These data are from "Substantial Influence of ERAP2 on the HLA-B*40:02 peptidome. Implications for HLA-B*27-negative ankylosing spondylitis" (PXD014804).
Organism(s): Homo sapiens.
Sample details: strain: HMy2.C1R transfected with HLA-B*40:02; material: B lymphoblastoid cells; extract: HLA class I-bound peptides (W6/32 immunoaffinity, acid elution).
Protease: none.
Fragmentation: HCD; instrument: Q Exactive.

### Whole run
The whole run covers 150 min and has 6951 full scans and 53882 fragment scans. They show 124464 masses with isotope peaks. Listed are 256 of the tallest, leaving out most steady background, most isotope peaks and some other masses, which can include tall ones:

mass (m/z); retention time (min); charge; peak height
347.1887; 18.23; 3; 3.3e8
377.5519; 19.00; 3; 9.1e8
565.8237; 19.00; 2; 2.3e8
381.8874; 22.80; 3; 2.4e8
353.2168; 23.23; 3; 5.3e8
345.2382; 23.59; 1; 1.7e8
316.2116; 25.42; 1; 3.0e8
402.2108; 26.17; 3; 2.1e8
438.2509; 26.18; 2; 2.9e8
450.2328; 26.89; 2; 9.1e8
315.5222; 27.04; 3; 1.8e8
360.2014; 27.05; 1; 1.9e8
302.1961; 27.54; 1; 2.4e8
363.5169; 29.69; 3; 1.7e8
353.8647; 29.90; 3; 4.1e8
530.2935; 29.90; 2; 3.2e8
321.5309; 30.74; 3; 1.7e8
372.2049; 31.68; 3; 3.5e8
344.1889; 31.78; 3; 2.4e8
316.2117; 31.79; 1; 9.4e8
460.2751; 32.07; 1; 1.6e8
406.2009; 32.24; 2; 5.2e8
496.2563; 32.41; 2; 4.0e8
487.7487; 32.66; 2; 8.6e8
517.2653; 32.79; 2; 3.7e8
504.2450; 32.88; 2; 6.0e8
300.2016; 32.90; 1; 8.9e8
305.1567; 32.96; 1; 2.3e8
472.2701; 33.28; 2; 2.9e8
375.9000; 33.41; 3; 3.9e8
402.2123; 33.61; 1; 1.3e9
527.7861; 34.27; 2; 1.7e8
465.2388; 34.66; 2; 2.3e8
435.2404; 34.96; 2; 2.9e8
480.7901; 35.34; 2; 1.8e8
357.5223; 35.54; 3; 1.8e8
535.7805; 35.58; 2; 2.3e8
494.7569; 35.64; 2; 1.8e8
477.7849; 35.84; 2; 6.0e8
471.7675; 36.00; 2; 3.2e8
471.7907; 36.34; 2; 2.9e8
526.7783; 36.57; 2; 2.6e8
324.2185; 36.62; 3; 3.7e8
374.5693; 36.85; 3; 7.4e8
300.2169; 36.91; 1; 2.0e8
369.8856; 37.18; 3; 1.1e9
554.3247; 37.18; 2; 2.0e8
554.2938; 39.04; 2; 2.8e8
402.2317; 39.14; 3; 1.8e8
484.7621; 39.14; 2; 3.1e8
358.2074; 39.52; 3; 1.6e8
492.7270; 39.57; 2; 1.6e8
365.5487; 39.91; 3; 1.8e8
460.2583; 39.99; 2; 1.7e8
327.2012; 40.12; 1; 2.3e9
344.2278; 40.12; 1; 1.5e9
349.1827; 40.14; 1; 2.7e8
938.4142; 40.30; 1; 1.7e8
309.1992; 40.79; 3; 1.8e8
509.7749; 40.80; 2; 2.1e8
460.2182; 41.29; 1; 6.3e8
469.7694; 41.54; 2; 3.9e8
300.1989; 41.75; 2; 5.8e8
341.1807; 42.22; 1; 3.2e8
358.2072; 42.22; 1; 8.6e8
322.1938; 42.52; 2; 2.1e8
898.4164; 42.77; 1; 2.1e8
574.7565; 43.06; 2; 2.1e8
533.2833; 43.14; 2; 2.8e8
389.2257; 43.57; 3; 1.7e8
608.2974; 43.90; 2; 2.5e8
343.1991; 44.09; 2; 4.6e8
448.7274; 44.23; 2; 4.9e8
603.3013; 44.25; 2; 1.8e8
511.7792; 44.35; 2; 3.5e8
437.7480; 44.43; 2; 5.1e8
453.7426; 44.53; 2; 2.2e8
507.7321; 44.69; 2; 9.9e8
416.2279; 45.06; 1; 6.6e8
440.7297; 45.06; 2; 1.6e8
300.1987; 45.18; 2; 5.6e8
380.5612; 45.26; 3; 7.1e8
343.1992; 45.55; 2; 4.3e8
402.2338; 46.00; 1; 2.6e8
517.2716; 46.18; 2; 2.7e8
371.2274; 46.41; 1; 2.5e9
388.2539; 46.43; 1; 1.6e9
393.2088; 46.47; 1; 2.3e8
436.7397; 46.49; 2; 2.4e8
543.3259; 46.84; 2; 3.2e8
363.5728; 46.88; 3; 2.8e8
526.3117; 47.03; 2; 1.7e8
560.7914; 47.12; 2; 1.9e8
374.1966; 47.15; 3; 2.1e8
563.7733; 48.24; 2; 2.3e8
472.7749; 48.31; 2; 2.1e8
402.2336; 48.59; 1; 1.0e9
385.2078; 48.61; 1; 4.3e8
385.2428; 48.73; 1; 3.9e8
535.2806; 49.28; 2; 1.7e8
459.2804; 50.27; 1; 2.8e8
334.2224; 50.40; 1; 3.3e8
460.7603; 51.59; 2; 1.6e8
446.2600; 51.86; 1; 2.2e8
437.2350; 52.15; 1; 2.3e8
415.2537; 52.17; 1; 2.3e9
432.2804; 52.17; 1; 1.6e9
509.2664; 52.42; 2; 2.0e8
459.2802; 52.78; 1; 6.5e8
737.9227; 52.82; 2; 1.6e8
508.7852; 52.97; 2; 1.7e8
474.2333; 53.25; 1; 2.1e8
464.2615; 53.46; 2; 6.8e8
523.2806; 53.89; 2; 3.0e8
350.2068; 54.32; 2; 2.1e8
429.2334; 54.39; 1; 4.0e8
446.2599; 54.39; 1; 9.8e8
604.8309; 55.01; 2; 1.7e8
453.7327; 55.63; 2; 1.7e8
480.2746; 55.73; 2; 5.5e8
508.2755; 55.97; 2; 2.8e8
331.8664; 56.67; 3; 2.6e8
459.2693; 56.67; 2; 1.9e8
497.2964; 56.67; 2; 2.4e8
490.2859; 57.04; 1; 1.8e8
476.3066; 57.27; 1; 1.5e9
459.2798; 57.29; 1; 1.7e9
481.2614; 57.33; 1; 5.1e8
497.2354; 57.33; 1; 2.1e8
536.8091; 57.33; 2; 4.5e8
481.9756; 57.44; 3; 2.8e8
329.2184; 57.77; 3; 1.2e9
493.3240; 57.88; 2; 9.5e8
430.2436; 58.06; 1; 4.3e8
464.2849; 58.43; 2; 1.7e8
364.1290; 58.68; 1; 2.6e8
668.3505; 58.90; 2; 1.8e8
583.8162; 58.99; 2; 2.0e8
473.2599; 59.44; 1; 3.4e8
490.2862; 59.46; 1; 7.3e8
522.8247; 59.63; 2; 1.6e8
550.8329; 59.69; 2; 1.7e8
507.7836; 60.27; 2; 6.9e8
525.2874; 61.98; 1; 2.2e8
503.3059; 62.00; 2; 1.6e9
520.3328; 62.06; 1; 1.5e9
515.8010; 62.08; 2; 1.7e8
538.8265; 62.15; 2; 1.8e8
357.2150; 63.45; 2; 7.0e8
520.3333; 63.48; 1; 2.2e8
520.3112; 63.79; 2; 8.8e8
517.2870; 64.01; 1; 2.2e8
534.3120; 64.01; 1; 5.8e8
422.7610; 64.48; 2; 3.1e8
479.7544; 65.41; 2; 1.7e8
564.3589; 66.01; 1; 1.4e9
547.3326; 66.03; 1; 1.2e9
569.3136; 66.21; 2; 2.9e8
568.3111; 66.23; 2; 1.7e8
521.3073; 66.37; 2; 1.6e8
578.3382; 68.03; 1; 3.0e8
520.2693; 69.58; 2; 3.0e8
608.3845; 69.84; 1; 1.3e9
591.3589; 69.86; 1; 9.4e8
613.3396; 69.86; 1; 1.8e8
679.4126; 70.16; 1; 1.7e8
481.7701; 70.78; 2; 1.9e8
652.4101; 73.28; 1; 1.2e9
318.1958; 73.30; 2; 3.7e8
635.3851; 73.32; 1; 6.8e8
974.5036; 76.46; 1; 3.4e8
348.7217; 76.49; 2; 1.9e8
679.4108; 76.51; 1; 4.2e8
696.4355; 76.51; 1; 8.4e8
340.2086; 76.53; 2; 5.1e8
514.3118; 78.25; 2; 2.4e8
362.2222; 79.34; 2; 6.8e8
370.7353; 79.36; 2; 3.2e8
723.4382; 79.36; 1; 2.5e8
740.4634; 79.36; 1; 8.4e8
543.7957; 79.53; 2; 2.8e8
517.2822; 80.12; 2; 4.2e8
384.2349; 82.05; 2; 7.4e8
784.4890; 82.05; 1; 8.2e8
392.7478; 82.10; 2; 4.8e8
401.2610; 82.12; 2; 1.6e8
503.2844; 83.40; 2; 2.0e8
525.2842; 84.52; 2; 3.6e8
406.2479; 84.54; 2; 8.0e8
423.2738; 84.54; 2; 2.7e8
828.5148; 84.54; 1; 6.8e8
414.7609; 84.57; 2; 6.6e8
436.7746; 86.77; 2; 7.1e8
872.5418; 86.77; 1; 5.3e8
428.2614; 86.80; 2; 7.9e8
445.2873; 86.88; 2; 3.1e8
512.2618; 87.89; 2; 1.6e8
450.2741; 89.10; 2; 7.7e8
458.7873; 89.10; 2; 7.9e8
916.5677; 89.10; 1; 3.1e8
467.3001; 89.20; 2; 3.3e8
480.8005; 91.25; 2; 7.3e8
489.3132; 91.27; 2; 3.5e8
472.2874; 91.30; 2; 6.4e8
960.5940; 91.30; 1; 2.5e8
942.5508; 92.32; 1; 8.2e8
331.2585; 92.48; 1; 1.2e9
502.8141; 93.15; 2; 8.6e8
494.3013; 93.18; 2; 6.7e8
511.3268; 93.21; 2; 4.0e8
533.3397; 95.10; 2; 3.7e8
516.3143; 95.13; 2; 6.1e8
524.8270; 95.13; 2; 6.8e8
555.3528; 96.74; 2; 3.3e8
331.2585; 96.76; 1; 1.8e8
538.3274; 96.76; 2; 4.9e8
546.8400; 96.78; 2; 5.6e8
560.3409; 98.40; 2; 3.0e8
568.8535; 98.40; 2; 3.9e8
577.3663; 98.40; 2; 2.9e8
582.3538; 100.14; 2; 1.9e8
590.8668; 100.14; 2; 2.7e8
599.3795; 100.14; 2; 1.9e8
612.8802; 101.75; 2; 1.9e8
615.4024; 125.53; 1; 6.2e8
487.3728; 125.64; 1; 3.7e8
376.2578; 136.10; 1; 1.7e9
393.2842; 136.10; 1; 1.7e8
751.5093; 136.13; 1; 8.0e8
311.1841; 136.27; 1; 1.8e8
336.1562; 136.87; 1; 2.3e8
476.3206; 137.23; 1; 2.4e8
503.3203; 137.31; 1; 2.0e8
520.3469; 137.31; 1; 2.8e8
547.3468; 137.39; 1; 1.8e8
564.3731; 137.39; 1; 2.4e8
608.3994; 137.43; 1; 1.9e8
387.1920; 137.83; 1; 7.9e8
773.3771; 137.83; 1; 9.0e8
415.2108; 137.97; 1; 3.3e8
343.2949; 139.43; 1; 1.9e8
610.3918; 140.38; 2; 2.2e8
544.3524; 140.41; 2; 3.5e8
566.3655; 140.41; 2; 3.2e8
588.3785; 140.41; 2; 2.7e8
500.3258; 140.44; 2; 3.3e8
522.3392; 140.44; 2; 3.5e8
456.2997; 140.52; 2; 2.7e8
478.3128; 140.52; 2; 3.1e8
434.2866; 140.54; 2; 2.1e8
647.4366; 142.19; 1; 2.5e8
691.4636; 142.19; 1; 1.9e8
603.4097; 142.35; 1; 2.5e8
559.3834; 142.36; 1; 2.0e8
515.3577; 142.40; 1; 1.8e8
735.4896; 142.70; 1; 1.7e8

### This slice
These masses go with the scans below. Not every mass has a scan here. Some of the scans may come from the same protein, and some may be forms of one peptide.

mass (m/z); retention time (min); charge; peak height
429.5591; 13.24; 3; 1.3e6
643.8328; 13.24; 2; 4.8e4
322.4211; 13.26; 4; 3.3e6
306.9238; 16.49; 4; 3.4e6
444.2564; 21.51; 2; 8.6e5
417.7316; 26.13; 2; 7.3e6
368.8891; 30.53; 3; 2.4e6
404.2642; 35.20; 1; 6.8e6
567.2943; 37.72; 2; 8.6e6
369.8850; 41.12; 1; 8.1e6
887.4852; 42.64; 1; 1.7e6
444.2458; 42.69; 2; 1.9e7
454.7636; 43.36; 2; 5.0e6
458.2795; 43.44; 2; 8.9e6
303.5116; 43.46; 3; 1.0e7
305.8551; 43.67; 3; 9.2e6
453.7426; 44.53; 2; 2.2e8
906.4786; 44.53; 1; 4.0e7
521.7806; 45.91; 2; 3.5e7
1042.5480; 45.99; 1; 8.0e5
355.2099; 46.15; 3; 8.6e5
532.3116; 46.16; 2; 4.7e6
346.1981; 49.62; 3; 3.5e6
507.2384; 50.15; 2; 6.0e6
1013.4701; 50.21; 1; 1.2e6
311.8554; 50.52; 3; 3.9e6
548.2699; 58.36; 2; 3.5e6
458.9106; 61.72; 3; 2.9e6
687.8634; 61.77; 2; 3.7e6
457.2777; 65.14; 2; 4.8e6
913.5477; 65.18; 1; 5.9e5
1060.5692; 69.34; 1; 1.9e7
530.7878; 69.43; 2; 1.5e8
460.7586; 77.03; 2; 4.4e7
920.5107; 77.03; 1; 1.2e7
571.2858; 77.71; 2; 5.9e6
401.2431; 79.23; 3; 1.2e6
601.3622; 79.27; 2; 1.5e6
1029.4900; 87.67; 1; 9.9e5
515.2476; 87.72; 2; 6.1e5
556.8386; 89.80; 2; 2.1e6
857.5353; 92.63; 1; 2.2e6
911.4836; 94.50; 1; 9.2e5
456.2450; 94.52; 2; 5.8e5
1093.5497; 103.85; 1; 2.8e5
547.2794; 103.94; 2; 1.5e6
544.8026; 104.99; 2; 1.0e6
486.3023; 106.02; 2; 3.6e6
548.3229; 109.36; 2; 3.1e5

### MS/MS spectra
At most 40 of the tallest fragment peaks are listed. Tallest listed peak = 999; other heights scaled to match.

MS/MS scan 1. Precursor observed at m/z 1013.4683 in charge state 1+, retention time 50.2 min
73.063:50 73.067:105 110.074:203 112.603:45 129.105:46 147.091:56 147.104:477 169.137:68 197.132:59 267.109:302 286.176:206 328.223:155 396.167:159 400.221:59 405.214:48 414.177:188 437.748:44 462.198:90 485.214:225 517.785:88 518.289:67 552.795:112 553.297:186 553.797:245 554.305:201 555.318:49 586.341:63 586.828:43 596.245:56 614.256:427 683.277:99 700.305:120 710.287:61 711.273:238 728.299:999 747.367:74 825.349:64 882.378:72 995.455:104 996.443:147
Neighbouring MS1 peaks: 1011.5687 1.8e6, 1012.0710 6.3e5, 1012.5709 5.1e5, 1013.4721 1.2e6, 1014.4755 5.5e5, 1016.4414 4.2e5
ID: HEFAENPGL
Estimated confidence: 99%
Not ruled out: none in contention
Annotation:
y3	286.176
y4	400.221
y7	747.367
b2	267.109
b3	414.177
b4	485.214
b5	614.256
b6	728.299
b7	825.349
b8	882.378
b5-H2O	596.245
b6-H2O	710.287
b6-NH3	711.273
a6	700.305
prec-H2O	995.455
prec-NH3	996.443
internal FAEN	462.198

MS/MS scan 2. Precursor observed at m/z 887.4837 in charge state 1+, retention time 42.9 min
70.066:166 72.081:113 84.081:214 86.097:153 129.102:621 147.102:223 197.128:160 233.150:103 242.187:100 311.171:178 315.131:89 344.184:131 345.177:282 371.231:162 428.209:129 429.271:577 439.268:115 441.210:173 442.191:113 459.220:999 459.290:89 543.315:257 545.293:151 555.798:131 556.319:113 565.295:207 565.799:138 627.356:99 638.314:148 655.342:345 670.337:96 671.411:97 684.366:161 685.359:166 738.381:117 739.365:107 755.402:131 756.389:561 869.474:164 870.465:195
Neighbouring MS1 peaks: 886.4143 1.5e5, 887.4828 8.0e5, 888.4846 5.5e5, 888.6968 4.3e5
ID: SEKNPVTL
Estimated confidence: 99%
Not ruled out: none in contention
Annotation:
y2	233.150
y4	429.271
y5	543.315
y6	671.411
b3	345.177
b4	459.220
b6	655.342
b7	756.389
b4-H2O	441.210
b4-NH3	442.191
b6-NH3	638.314
b7-H2O	738.381
b7-NH3	739.365
prec-H2O	869.474
prec-NH3	870.465
internal PV	197.128
internal NPV	311.171
internal KNPV	439.268
imm. P	70.066
imm. V	72.081
imm. K-NH3	84.081
imm. L/I	86.097

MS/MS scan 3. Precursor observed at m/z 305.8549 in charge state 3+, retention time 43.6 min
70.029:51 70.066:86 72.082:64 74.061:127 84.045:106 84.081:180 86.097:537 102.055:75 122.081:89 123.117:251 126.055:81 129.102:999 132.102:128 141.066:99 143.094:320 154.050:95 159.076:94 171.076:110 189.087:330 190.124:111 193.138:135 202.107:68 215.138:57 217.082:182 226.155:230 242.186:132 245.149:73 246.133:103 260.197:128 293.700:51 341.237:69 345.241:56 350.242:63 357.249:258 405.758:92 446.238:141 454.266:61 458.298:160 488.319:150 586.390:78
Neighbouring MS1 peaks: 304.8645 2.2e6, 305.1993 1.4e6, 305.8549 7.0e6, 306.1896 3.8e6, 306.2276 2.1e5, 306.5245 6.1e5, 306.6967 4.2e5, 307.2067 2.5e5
ID: SELKTPKL
Estimated confidence: 99%
Not ruled out: none in contention
Annotation:
y1	132.102
y2	260.197
y3	357.249
y4	458.298
y5	586.390
y5^2+	293.700
y6^2+	350.242
b2	217.082
y2-H2O	242.186
y6-H2O^2+	341.237
y7-H2O^2+	405.758
a2	189.087
imm. P	70.066
imm. T	74.061
imm. E-H2O	84.045
imm. K-NH3	84.081
imm. L/I	86.097
imm. E	102.055

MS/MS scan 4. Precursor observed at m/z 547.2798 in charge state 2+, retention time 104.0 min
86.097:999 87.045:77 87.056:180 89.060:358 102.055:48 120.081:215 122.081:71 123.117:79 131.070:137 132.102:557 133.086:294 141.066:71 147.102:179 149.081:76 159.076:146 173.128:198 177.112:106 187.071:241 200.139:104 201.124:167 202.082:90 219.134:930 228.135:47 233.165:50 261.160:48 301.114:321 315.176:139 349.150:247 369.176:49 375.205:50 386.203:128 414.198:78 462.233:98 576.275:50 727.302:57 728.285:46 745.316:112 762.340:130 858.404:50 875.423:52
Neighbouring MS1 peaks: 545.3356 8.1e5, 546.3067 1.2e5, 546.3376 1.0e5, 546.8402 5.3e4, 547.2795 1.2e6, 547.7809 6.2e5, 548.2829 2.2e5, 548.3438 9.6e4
ID: GENISNFLSL
Estimated confidence: 99%
Not ruled out: none in contention
Annotation:
y1	132.102
y2	219.134
b2	187.071
b3	301.114
b4	414.198
b7	762.340
b8	875.423
y2-H2O	201.124
b7-NH3	745.316
b8-NH3	858.404
a2	159.076
a4	386.203
internal NI-CO	200.139
internal SN	202.082
internal NI	228.135
internal FL-CO	233.165
internal FL	261.160
internal SNF	349.150
internal NFL	375.205
internal ISNF	462.233
imm. L/I	86.097
imm. N	87.056
imm. E	102.055
imm. F	120.081

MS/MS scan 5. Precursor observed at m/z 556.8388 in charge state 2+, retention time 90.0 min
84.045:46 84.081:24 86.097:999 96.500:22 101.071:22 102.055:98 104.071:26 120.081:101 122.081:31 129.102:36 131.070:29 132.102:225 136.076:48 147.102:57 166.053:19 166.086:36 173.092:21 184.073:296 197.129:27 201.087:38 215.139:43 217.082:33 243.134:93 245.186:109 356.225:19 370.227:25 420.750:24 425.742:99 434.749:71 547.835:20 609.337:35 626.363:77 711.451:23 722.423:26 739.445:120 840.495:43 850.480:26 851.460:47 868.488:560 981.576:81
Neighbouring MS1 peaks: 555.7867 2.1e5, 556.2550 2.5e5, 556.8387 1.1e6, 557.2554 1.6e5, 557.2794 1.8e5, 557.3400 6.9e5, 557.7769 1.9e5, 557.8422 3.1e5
ID: KIQQGALELL
Estimated confidence: 60%
Not ruled out: QERVLIEIL [25%]; none of these [15%]
The fragments do not clearly separate these candidates.
Annotation (first sequence):
y1	132.102
y2	245.186
b6	626.363
b7	739.445
b7^2+	370.227
b8	868.488
b8^2+	434.749
b9	981.576
b6-NH3	609.337
b7-NH3	722.423
b8-H2O	850.480
b8-NH3	851.460
b8-H2O^2+	425.742
a7	711.451
a8	840.495
prec-H2O^2+	547.835
internal LE-CO	215.139
internal LE	243.134
imm. E-H2O	84.045
imm. K-NH3	84.081
imm. L/I	86.097
imm. Q	101.071
imm. E	102.055

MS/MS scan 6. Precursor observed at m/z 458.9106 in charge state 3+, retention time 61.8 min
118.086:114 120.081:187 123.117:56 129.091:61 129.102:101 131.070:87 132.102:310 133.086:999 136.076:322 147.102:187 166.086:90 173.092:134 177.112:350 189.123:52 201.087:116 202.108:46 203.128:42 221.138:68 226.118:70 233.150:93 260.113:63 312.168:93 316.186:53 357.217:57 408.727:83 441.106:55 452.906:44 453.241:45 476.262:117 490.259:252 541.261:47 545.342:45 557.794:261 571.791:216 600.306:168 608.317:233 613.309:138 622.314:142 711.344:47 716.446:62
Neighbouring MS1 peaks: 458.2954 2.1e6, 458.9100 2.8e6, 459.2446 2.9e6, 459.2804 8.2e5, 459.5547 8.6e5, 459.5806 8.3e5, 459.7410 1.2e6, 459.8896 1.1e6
ID: REFVRQYYTL
Estimated confidence: 90%
Not ruled out: none in contention
Annotation:
y1	132.102
y2	233.150
b6^2+	408.727
b7^2+	490.259
b8^2+	571.791
b9^2+	622.314
y4-H2O	541.261
b9-H2O^2+	613.309
prec-H2O^3+	452.906
imm. F	120.081
imm. Y	136.076
prec-H2O^3+ M+1	453.241

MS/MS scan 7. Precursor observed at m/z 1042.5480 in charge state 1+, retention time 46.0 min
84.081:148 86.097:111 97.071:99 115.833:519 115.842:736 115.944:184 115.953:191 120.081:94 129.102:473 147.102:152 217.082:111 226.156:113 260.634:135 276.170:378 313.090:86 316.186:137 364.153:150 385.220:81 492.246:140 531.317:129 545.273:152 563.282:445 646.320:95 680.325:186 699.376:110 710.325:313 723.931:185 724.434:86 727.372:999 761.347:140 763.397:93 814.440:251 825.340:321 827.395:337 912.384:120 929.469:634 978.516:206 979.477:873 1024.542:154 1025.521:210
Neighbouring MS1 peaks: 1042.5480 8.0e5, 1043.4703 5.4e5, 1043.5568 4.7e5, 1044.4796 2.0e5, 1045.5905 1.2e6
ID: VERVNEPSI
Estimated confidence: 90%
Not ruled out: none in contention
Annotation:
y3	316.186
y7	814.440
b3	385.220
b6	727.372
a6	699.376
prec-H2O	1024.542
prec-NH3	1025.521
imm. L/I	86.097
Apparently also in the isolation window: SEFKAM[Oxidation]DSI [z=1] - b2 217.082, b3 364.153, b4 492.246, b5 563.282, y6 680.325, b7 825.340, y7 827.395

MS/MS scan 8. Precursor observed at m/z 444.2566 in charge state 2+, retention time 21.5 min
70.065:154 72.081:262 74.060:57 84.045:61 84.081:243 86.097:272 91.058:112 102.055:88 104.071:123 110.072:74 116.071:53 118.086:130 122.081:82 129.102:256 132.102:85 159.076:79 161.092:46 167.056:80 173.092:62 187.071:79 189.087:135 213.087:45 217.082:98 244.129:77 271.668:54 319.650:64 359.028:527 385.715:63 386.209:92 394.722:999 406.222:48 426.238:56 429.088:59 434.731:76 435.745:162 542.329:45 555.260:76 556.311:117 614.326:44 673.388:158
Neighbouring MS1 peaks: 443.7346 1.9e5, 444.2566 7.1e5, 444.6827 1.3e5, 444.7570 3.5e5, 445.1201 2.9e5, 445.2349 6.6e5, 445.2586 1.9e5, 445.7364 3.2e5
ID: REVAGTRV
Estimated confidence: 90%
Not ruled out: none in contention
Annotation:
y1	118.086
b6	614.326
b7^2+	385.715
prec-NH3^2+	435.745
imm. V	72.081
imm. T	74.060
imm. E-H2O	84.045
imm. E	102.055

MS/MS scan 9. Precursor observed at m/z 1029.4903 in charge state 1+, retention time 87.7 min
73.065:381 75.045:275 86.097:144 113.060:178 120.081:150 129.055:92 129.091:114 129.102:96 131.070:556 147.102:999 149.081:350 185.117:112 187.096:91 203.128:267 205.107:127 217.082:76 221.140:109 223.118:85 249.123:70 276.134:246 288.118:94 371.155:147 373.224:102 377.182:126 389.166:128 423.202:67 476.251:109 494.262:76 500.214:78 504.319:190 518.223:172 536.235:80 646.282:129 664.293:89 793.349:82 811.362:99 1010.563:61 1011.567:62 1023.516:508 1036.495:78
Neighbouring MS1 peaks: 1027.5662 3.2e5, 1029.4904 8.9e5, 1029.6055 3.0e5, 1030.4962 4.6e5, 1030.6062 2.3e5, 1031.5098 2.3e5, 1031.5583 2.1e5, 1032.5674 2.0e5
ID: SEATFQFTV
Estimated confidence: 99%
Not ruled out: none in contention
Annotation:
y4	494.262
b2	217.082
b3	288.118
b4	389.166
b5	536.235
b6	664.293
b7	811.362
y4-H2O	476.251
b4-H2O	371.155
b5-H2O	518.223
b6-H2O	646.282
b7-H2O	793.349
internal TFQ	377.182
internal FQF	423.202
imm. F	120.081

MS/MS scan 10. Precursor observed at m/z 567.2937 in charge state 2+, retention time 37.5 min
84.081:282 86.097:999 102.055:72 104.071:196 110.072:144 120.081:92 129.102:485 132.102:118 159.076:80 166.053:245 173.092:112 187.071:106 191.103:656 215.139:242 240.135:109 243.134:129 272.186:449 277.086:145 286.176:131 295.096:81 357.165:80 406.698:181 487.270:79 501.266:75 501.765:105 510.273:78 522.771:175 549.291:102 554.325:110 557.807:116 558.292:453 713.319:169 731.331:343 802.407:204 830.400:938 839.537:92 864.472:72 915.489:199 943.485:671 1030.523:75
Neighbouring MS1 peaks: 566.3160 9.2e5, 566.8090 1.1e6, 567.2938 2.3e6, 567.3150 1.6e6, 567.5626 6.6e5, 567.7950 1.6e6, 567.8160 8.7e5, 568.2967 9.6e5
ID: RETEGGTVLTA
Estimated confidence: 90%
Not ruled out: none in contention
Annotation:
y2	191.103
b7	731.331
b8	830.400
b9	943.485
b10^2+	522.771
y2-H2O	173.092
y3-H2O	286.176
b7-H2O	713.319
b7-H2O^2+	357.165
b8-H2O^2+	406.698
a8	802.407
a9	915.489
prec-H2O^2+	558.292
internal GT	159.076
internal EG	187.071
internal LT	215.139
imm. L/I	86.097
imm. E	102.055

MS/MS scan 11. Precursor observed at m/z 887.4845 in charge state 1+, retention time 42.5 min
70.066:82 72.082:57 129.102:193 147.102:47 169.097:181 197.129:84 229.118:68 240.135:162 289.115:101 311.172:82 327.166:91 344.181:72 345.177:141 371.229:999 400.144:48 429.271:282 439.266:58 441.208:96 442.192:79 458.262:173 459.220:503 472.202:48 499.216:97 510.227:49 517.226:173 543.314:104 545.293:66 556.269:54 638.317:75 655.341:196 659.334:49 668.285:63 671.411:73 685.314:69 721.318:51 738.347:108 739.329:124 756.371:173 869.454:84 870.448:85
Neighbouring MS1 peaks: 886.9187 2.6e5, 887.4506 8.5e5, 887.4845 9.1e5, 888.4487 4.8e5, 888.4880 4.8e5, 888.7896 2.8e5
Same precursor as scan 2 and at about the same time. Recurring here: that scan's b3, b4, b6, y4, y5 and y6.
ID: SEKNPVTL
Estimated confidence: 99%
Not ruled out: none in contention
Annotation:
y4	429.271
y5	543.314
y6	671.411
b3	345.177
b4	459.220
b5	556.269
b6	655.341
b4-H2O	441.208
b4-NH3	442.192
b6-NH3	638.317
internal NPV	311.172
internal KNPV	439.266
imm. P	70.066
imm. V	72.082
Apparently also in the isolation window: VESNSPAAL [z=1] - b2 229.118, y4 371.229, y5 458.262, b5 517.226, y7 659.334, b7 685.314

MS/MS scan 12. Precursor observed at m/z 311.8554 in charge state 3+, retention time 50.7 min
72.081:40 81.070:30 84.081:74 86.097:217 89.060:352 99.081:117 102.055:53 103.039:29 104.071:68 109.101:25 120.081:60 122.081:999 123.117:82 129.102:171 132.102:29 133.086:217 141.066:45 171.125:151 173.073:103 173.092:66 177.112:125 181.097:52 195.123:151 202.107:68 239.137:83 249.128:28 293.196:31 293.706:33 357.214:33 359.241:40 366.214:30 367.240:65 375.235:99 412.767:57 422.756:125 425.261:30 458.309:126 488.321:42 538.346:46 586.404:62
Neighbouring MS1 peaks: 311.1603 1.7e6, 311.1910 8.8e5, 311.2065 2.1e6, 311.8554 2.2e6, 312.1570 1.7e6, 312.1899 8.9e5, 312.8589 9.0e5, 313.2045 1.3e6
ID: AEFKVRAL
Estimated confidence: 80%
Not ruled out: EAFKVLRA [15%]
The fragments do not clearly separate these candidates.
Annotation (first sequence):
y1	132.102
y3	359.241
y4	458.309
y5	586.404
y5^2+	293.706
y6^2+	367.240
b6^2+	366.214
y7-H2O^2+	422.756
a2	173.092
imm. V	72.081
imm. K-NH3	84.081
imm. L/I	86.097
imm. E	102.055
imm. F	120.081

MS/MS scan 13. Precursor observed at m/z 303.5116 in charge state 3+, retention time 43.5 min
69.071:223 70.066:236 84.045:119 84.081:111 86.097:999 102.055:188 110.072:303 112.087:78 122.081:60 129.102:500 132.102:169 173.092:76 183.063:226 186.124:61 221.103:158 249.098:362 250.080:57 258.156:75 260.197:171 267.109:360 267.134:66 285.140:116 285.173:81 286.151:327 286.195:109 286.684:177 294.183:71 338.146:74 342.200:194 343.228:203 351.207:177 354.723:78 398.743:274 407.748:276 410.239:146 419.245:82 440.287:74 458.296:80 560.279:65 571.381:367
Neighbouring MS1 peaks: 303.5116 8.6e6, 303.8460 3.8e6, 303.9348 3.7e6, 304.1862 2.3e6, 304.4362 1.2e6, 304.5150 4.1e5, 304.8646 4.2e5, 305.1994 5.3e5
ID: AEHPTIKI
Estimated confidence: 99%
Not ruled out: none in contention
Annotation:
y1	132.102
y2	260.197
y5	571.381
y5^2+	286.195
y6^2+	354.723
y7^2+	419.245
b3	338.146
y7-H2O^2+	410.239
a2	173.092
internal PTIK	440.287
imm. P	70.066
imm. E-H2O	84.045
imm. K-NH3	84.081
imm. L/I	86.097
imm. E	102.055
imm. H	110.072

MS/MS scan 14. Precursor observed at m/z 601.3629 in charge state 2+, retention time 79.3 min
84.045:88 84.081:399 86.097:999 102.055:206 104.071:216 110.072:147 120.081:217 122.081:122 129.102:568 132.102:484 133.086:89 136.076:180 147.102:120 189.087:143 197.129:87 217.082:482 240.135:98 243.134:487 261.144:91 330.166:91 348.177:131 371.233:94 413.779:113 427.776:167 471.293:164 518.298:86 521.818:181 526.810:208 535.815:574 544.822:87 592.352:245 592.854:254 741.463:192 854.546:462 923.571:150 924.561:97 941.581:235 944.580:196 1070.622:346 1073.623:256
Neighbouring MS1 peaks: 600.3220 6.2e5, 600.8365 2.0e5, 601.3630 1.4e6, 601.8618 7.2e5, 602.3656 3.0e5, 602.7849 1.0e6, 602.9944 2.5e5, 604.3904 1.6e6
ID: KEIRTILSEL
Estimated confidence: 99%
Not ruled out: none in contention
Annotation:
y1	132.102
y2	261.144
y3	348.177
y8	944.580
y9	1073.623
b3	371.233
b6	741.463
b7	854.546
b7^2+	427.776
b8	941.581
b8^2+	471.293
b9	1070.622
b9^2+	535.815
y2-H2O	243.134
y3-H2O	330.166
b2-H2O	240.135
b8-H2O	923.571
b8-NH3	924.561
b9-H2O^2+	526.810
prec-H2O^2+	592.352
prec-NH3^2+	592.854
internal SE-CO	189.087
internal SE	217.082
imm. E-H2O	84.045
imm. K-NH3	84.081
imm. L/I	86.097
imm. E	102.055

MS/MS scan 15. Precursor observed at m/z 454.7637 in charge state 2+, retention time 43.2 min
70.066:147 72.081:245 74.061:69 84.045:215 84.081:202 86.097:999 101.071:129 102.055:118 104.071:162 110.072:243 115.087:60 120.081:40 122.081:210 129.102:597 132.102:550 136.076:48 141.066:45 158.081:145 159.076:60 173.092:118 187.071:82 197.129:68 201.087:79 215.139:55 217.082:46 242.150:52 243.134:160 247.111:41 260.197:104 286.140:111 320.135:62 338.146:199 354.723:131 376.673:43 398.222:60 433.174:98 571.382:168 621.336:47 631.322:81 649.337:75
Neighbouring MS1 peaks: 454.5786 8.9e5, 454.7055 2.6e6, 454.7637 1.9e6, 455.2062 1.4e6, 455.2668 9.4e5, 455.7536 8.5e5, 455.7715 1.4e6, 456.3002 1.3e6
The same neutral mass as scan 13, at another charge and at about the same time. The peaks in common include that scan's b3, y1, y2, y5 and y6^2+.
ID: AEHPTIKI
Estimated confidence: 99%
Not ruled out: none in contention
Annotation:
y1	132.102
y2	260.197
y5	571.382
y6^2+	354.723
b2	201.087
b3	338.146
b6	649.337
b3-H2O	320.135
b6-H2O	631.322
a2	173.092
a6	621.336
internal TI-H2O	197.129
internal TI	215.139
imm. P	70.066
imm. T	74.061
imm. E-H2O	84.045
imm. K-NH3	84.081
imm. L/I	86.097
imm. E	102.055
imm. H	110.072

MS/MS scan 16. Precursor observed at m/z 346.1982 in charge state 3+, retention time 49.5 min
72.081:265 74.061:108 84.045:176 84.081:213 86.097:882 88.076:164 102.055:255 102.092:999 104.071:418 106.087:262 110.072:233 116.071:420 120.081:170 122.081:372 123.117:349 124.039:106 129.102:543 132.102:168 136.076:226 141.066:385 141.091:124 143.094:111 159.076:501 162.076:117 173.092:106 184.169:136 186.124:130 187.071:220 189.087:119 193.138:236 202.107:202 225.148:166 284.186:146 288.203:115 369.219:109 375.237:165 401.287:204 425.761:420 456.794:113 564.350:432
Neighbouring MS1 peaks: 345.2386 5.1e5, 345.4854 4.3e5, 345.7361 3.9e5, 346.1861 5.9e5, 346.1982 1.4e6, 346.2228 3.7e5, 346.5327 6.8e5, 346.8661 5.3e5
ID: GETGKYLRL
Estimated confidence: 99%
Not ruled out: none in contention
Annotation:
y1	132.102
y2	288.203
y3	401.287
y4	564.350
y6^2+	375.237
y7^2+	425.761
b2	187.071
a2	159.076
imm. T	74.061
imm. E-H2O	84.045
imm. K-NH3	84.081
imm. L/I	86.097
imm. E	102.055
imm. Y	136.076

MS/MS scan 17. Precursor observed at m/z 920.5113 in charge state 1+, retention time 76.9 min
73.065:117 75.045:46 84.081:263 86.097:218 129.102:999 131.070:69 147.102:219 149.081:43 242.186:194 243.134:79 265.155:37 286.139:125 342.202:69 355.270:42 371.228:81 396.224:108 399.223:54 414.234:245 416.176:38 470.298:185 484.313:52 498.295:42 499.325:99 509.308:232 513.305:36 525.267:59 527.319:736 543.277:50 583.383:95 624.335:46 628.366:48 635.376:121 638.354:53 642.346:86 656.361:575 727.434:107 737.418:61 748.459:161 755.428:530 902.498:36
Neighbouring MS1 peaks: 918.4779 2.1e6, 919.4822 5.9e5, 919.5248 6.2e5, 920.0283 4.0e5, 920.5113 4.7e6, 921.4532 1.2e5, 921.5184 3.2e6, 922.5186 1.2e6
ID: GDIKIEVF
Estimated confidence: 99%
Not ruled out: none in contention
Annotation:
y2	265.155
y5	635.376
y6	748.459
b3	286.139
b4	414.234
b5	527.319
b6	656.361
b7	755.428
b4-H2O	396.224
b5-H2O	509.308
b6-H2O	638.354
b7-H2O	737.418
a5	499.325
a6	628.366
a7	727.434
prec-H2O	902.498
internal IK	242.186
internal IE	243.134
internal IEV	342.202
internal IKI	355.270
internal KIE	371.228
internal DIKI	470.298
internal IKIE	484.313
imm. K-NH3	84.081
imm. L/I	86.097

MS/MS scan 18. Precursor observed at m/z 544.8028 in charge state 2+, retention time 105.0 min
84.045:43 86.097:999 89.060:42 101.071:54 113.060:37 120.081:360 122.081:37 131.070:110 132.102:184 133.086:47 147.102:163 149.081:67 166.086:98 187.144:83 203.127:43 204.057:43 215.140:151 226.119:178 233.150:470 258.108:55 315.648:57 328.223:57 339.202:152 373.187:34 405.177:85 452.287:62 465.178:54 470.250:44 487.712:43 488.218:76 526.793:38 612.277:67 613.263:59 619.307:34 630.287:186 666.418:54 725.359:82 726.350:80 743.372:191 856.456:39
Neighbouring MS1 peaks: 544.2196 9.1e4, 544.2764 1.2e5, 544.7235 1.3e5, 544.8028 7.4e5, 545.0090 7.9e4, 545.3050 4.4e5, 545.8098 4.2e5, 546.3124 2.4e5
ID: QEFPQILTL
Estimated confidence: 99%
Not ruled out: none in contention
Annotation:
y1	132.102
y2	233.150
b2	258.108
b3	405.177
b5	630.287
b6	743.372
b7	856.456
y2-H2O	215.140
y3-H2O	328.223
y6-H2O	666.418
b5-H2O	612.277
b5-NH3	613.263
b6-H2O	725.359
b6-NH3	726.350
a1	101.071
internal PQ	226.119
internal PQI	339.202
internal FPQ	373.187
internal PQIL	452.287
imm. E-H2O	84.045
imm. L/I	86.097
imm. F	120.081

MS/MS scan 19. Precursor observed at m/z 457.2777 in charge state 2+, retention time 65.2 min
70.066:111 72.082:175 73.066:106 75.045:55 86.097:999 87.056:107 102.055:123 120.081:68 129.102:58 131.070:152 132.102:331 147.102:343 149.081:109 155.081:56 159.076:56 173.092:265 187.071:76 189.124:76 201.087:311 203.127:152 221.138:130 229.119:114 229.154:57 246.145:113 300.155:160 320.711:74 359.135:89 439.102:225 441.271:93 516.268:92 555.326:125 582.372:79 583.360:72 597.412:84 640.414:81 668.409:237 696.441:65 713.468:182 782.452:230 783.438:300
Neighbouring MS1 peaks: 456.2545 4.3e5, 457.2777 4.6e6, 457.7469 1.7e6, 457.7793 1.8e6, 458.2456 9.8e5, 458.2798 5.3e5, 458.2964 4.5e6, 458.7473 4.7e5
ID: AEVRVINL
Estimated confidence: 99%
Not ruled out: none in contention
Annotation:
y1	132.102
y2	246.145
y6	713.468
b2	201.087
b3	300.155
b5	555.326
b6	668.409
b7	782.452
y2-NH3	229.119
y4-NH3	441.271
y6-NH3	696.441
a2	173.092
a6	640.414
imm. V	72.082
imm. L/I	86.097
imm. N	87.056
imm. E	102.055

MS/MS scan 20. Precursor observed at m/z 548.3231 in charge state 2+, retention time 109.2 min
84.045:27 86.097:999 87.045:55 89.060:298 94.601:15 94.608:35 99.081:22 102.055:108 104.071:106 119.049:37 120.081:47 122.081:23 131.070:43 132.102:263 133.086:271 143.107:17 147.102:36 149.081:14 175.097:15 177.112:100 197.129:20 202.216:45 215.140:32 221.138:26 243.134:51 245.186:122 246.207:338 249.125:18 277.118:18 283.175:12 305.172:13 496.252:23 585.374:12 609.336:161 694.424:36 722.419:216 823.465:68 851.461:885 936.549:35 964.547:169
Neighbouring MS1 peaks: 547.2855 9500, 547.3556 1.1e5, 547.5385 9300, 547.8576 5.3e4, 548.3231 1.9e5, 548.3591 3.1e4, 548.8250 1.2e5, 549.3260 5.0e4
ID: [Gln->pyro-Glu]-QERVLIEIL
Estimated confidence: 98%
Not ruled out: none in contention
Annotation:
y1	132.102
y2	245.186
b4	496.252
b5	609.336
b5^2+	305.172
b6	722.419
b7	851.461
b8	964.547
a1	84.045
a6	694.424
a7	823.465
a8	936.549
internal IE-CO	215.140
internal IE	243.134
imm. L/I	86.097
imm. E	102.055

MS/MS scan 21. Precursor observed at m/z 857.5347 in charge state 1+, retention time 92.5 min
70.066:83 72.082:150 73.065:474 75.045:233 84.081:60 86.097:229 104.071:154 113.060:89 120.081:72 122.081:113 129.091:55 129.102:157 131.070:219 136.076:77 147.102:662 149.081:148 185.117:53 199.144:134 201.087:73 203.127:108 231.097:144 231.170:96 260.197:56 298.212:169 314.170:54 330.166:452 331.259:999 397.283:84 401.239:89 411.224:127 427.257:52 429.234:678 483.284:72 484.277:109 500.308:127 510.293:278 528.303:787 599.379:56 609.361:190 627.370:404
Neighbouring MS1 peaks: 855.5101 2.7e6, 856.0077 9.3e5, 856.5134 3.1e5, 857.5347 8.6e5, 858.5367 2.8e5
ID: TEVVVVVL
Estimated confidence: 99%
Not ruled out: none in contention
Annotation:
y2	231.170
b2	231.097
b3	330.166
b4	429.234
b5	528.303
b6	627.370
b4-H2O	411.224
b5-H2O	510.293
b6-H2O	609.361
a4	401.239
a5	500.308
a6	599.379
internal VV	199.144
internal VVV	298.212
internal VVVV	397.283
internal EVVV	427.257
imm. V	72.082
imm. L/I	86.097

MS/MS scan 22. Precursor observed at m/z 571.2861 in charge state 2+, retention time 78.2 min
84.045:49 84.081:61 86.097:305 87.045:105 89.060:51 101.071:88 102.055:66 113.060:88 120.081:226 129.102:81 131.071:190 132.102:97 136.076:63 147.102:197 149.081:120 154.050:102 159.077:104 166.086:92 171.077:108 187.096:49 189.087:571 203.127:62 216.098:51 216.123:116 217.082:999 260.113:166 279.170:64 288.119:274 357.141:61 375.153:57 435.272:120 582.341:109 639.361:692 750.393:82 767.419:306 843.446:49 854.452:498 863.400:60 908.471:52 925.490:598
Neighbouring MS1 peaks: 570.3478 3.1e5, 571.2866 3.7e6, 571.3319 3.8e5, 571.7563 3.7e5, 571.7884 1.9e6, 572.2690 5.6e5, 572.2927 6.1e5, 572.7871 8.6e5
ID: SEASQGFRFL
Estimated confidence: 99%
Not ruled out: none in contention
Annotation:
y1	132.102
y2	279.170
y3	435.272
y4	582.341
y5	639.361
y6	767.419
y7	854.452
y8	925.490
b2	217.082
b3	288.119
b4	375.153
b8	863.400
y6-NH3	750.393
y8-NH3	908.471
b4-H2O	357.141
a2	189.087
internal AS	159.077
internal SQ	216.098
imm. E-H2O	84.045
imm. L/I	86.097
imm. Q	101.071
imm. E	102.055
imm. F	120.081

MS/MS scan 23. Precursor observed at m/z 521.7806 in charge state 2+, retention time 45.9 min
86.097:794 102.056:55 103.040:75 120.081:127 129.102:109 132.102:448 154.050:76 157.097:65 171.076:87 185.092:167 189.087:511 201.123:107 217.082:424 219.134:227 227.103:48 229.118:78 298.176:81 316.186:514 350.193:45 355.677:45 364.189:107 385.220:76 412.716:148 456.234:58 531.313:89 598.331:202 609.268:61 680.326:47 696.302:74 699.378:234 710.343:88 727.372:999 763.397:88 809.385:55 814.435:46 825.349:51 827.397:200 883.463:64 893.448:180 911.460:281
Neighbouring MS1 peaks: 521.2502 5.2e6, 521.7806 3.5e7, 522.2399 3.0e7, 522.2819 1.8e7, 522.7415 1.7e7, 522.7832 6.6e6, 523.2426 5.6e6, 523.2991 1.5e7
The same neutral mass as scan 7, at another charge and at about the same time. Recurring here: that scan's b3, b6, y3 and y7.
ID: VERVNEPSI
Estimated confidence: 99%
Not ruled out: none in contention
Annotation:
y1	132.102
y2	219.134
y3	316.186
y7	814.435
b2	229.118
b3	385.220
b5	598.331
b6	727.372
b6^2+	364.189
b7^2+	412.716
b8	911.460
b8^2+	456.234
y3-H2O	298.176
b6-NH3	710.343
b6-NH3^2+	355.677
b8-H2O	893.448
a2	201.123
a6	699.378
a8	883.463
internal PS-CO	157.097
internal PS	185.092
internal EP	227.103
imm. L/I	86.097
imm. E	102.056

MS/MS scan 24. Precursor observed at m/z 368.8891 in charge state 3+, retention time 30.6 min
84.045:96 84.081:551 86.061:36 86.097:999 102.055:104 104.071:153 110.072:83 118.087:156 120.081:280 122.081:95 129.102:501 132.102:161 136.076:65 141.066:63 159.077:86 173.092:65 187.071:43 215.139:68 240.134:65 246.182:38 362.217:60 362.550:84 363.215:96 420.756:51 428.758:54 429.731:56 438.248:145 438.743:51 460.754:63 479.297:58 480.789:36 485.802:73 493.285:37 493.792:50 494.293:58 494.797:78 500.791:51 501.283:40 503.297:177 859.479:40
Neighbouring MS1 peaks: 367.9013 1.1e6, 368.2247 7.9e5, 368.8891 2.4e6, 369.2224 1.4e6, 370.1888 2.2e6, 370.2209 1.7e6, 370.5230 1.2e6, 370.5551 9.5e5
ID: FERNKAIKV
Estimated confidence: 90%
Not ruled out: none in contention
Annotation:
y1	118.087
y2	246.182
y8^2+	479.297
b7	859.479
b8^2+	494.293
prec-NH3^3+	363.215
imm. E-H2O	84.045
imm. K-NH3	84.081
imm. L/I	86.097
imm. E	102.055
imm. F	120.081

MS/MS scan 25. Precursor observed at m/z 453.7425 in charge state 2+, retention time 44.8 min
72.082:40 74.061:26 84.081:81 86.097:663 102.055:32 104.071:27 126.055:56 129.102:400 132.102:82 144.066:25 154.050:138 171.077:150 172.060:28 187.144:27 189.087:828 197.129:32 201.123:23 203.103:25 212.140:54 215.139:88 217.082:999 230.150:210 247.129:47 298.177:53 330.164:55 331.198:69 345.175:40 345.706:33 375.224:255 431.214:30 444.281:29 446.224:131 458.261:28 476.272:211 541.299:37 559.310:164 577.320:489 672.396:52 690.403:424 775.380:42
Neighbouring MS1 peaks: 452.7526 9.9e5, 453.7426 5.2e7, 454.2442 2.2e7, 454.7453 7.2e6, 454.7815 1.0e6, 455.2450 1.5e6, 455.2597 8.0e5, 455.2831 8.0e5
ID: SEITTKDL
Estimated confidence: 99%
Not ruled out: none in contention
Annotation:
y1	132.102
y2	247.129
y3	375.224
y4	476.272
y5	577.320
y6	690.403
y6^2+	345.706
b2	217.082
b3	330.164
b4	431.214
b7	775.380
y4-H2O	458.261
y5-H2O	559.310
y6-H2O	672.396
a2	189.087
internal IT-CO	187.144
internal IT-H2O	197.129
internal TT	203.103
internal TK-H2O	212.140
internal IT	215.139
internal TK	230.150
internal TTK	331.198
internal TKD	345.175
internal ITTK	444.281
internal TTKD	446.224
imm. T	74.061
imm. K-NH3	84.081
imm. L/I	86.097
imm. E	102.055

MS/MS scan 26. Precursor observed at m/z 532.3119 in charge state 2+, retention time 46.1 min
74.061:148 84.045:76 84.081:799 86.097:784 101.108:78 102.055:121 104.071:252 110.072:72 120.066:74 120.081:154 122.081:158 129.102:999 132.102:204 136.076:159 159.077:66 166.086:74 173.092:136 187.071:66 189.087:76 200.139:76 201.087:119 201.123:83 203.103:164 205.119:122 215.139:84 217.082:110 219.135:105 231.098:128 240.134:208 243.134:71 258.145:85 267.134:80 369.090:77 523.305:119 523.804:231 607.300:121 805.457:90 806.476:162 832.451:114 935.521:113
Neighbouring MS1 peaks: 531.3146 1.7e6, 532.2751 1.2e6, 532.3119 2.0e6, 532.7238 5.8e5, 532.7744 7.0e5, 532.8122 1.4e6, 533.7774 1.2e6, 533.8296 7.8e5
ID: KELAKINTF
Estimated confidence: 99%
Not ruled out: none in contention
Annotation:
y1	166.086
y2	267.134
y7	806.476
y8	935.521
b2	258.145
b2-H2O	240.134
a1	101.108
prec-H2O^2+	523.305
imm. T	74.061
imm. E-H2O	84.045
imm. K-NH3	84.081
imm. L/I	86.097
imm. E	102.055
imm. F	120.081

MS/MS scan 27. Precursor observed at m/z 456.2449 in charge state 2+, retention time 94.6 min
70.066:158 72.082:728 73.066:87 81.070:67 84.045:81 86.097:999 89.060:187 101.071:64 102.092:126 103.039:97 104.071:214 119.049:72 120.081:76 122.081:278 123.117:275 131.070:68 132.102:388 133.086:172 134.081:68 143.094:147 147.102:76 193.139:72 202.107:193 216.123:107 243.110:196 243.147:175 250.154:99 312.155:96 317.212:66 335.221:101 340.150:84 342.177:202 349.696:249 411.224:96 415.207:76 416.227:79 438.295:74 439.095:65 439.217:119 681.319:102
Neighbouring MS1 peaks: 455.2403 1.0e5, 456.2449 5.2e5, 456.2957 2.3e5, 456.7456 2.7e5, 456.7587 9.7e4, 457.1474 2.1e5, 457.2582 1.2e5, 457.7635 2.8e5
ID: [Gln->pyro-Glu]-QDIVNQVL
Estimated confidence: 95%
Not ruled out: none in contention
Annotation:
y1	132.102
b3	340.150
b4	439.217
b6	681.319
a1	84.045
a3	312.155
a4	411.224
internal VNQ	342.177
imm. V	72.082
imm. L/I	86.097
imm. Q	101.071

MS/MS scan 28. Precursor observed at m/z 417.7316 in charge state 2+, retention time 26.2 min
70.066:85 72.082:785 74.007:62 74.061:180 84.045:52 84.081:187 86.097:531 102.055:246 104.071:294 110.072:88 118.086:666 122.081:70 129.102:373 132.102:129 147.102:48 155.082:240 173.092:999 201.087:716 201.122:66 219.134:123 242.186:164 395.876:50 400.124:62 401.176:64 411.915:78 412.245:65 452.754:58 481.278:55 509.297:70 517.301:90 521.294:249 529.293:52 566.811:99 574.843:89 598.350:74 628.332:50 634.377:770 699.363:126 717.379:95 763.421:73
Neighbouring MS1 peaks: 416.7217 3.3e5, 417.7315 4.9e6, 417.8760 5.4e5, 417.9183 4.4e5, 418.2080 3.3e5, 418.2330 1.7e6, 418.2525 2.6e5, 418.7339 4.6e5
ID: AELKSSTV
Estimated confidence: 95%
Not ruled out: AELSKTSV [5%]
The fragments do not clearly separate these candidates.
Annotation (first sequence):
y1	118.086
y2	219.134
y5	521.294
y6	634.377
y7	763.421
b2	201.087
b5	529.293
b7	717.379
y2-H2O	201.122
b7-H2O	699.363
a2	173.092
internal LK	242.186
imm. V	72.082
imm. T	74.061
imm. E-H2O	84.045
imm. K-NH3	84.081
imm. L/I	86.097
imm. E	102.055

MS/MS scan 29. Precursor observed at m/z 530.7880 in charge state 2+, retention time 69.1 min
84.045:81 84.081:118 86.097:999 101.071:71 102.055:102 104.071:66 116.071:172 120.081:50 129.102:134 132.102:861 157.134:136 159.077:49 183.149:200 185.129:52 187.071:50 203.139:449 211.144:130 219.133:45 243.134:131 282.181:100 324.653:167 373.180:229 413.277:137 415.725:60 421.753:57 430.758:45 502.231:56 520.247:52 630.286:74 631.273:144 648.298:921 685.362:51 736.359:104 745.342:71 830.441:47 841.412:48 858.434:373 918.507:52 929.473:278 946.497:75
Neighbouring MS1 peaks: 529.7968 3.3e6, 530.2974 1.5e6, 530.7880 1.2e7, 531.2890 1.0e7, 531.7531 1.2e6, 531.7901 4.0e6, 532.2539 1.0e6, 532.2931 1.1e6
ID: KDFEQPLAI
Estimated confidence: 99%
Not ruled out: none in contention
Annotation:
y1	132.102
y2	203.139
y4	413.277
b5	648.298
b5^2+	324.653
b6^2+	373.180
b7	858.434
b8	929.473
y2-H2O	185.129
b4-H2O	502.231
b5-H2O	630.286
b5-NH3	631.273
b7-NH3	841.412
a7	830.441
internal PL-CO	183.149
internal PL	211.144
internal PLA	282.181
imm. E-H2O	84.045
imm. K-NH3	84.081
imm. L/I	86.097
imm. Q	101.071
imm. E	102.055
imm. F	120.081

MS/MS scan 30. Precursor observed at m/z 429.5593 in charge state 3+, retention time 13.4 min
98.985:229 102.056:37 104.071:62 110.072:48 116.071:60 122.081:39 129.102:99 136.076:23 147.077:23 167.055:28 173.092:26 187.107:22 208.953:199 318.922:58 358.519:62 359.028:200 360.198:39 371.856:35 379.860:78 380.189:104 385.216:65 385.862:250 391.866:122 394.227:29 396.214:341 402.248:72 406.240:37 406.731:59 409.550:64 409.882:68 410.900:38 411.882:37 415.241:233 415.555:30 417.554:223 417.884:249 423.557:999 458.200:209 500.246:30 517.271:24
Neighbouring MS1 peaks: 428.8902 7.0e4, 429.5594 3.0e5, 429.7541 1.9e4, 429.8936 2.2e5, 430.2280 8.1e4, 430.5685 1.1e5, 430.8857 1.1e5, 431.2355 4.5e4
ID: REGDRRDNRL
Estimated confidence: 90%
Not ruled out: none in contention
Annotation:
y3	402.248
y4	517.271
y6^2+	415.241
b4	458.200
b8^2+	500.246
y3-NH3	385.216
y6-H2O^2+	406.240
y6-NH3^2+	406.731
prec-H2O^3+	423.557
imm. E	102.056

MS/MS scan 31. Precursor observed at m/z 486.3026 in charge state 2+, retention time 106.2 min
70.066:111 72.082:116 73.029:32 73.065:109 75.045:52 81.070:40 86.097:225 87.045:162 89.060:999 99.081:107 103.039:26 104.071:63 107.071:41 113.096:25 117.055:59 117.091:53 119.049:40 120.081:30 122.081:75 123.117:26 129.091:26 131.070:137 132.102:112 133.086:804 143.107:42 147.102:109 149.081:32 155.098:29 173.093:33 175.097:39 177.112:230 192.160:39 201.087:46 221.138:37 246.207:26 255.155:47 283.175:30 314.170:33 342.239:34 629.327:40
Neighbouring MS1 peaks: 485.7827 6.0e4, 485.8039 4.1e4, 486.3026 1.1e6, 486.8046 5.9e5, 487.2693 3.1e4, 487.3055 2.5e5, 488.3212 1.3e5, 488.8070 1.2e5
ID: no confident match

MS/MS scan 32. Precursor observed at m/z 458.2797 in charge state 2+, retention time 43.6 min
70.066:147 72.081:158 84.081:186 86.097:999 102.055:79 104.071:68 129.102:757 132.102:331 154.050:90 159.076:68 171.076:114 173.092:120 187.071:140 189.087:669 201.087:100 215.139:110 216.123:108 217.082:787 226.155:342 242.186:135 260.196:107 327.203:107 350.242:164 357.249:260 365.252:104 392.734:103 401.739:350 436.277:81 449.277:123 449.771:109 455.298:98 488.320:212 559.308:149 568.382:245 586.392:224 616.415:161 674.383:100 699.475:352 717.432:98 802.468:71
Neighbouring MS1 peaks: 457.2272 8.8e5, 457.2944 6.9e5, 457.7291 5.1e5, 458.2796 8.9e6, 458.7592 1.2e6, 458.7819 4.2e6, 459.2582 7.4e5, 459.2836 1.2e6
The same neutral mass as scan 3, in a different charge state and at about the same time. Shared peaks include scan 3's b2, y1, y2, y3, y5 and y6^2+.
ID: SELKTPKL
Estimated confidence: 99%
Not ruled out: none in contention
Annotation:
y1	132.102
y2	260.196
y3	357.249
y5	586.392
y6	699.475
y6^2+	350.242
b2	217.082
b5	559.308
b7^2+	392.734
y2-H2O	242.186
y5-H2O	568.382
a2	189.087
prec-H2O^2+	449.277
internal PK	226.155
internal KTP	327.203
internal KTPK	455.298
imm. P	70.066
imm. K-NH3	84.081
imm. L/I	86.097
imm. E	102.055

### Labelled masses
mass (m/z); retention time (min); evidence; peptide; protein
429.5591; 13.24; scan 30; REGDRRDNRL; G3BP1
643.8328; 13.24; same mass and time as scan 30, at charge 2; REGDRRDNRL; G3BP1
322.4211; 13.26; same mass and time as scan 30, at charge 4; REGDRRDNRL; G3BP1
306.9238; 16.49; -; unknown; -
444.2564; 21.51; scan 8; REVAGTRV; SMC3
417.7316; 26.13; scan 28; AELKSSTV; FAM50A (or a close relative)
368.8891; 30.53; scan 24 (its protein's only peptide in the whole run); FERNKAIKV; CCR7 (rests on one peptide)
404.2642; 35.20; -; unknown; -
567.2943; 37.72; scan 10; RETEGGTVLTA; SMC3
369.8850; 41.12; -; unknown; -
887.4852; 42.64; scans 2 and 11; SEKNPVTL; SKA2
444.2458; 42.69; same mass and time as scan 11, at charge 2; SEKNPVTL; SKA2
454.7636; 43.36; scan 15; AEHPTIKI; HERC4
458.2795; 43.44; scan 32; SELKTPKL; VPS13C
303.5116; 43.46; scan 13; AEHPTIKI; HERC4
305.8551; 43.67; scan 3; SELKTPKL; VPS13C
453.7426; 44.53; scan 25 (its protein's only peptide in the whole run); SEITTKDL; PTMA (rests on one peptide)
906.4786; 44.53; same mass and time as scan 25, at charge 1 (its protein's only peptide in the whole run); SEITTKDL; PTMA (rests on one peptide)
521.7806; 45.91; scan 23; VERVNEPSI; APOL1
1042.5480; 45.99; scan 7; VERVNEPSI; APOL1
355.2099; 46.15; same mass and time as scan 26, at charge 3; KELAKINTF; XPR1
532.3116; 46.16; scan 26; KELAKINTF; XPR1
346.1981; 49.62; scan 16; GETGKYLRL; SRC
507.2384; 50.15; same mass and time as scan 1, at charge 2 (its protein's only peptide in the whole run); HEFAENPGL; LPIN2 (rests on one peptide)
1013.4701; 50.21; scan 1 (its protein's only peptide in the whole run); HEFAENPGL; LPIN2 (rests on one peptide)
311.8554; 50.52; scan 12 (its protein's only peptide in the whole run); AEFKVRAL (uncertain); DNAJC12, if the peptide is right (rests on one peptide)
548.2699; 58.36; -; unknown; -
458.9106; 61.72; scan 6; REFVRQYYTL; G3BP1 (or a close relative)
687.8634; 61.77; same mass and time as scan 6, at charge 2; REFVRQYYTL; G3BP1 (or a close relative)
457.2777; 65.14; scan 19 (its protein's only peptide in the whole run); AEVRVINL; ASB8 (rests on one peptide)
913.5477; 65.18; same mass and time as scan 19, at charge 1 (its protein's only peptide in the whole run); AEVRVINL; ASB8 (rests on one peptide)
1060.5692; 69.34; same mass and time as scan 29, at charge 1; KDFEQPLAI; PDLIM1
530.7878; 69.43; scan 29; KDFEQPLAI; PDLIM1
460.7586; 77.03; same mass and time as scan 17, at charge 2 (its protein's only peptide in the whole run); GDIKIEVF; PPIL3 (rests on one peptide)
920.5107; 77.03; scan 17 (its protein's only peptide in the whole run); GDIKIEVF; PPIL3 (rests on one peptide)
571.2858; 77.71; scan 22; SEASQGFRFL; MARCHF7
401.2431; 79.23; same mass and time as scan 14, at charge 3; KEIRTILSEL; COMMD2
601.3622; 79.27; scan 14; KEIRTILSEL; COMMD2
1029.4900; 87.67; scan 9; SEATFQFTV; USP7
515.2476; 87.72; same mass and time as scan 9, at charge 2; SEATFQFTV; USP7
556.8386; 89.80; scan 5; KIQQGALELL (uncertain); -
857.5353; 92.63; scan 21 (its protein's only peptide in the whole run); TEVVVVVL; TSPAN3 (rests on one peptide)
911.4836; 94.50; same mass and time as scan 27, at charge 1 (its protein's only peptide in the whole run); [Gln->pyro-Glu]-QDIVNQVL; CHMP2B (rests on one peptide)
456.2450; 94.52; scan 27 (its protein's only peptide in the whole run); [Gln->pyro-Glu]-QDIVNQVL; CHMP2B (rests on one peptide)
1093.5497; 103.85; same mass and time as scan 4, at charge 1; GENISNFLSL; APOL1
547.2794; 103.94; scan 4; GENISNFLSL; APOL1
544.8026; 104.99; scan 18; QEFPQILTL; ERAP1
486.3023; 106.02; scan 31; unknown; -
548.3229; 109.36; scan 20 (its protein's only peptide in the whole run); [Gln->pyro-Glu]-QERVLIEIL; ANXA7 (rests on one peptide)

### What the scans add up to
- Scans 4, 7 and 23: 2 peptides of Apolipoprotein L1 (APOL1, O14791). These scans cover residues 259-268 and 318-326 of its 398 residues.
- Scans 6 and 30: 2 peptides of Ras GTPase-activating protein-binding protein 1 (G3BP1, Q13283). These scans cover residues 13-22 and 419-428 of its 466 residues. 1 of the peptides could also come from a close relative.
- Scans 8 and 10: 2 peptides of Structural maintenance of chromosomes protein 3 (SMC3, Q9UQE7). These scans cover residues 160-167 and 851-861 of its 1217 residues.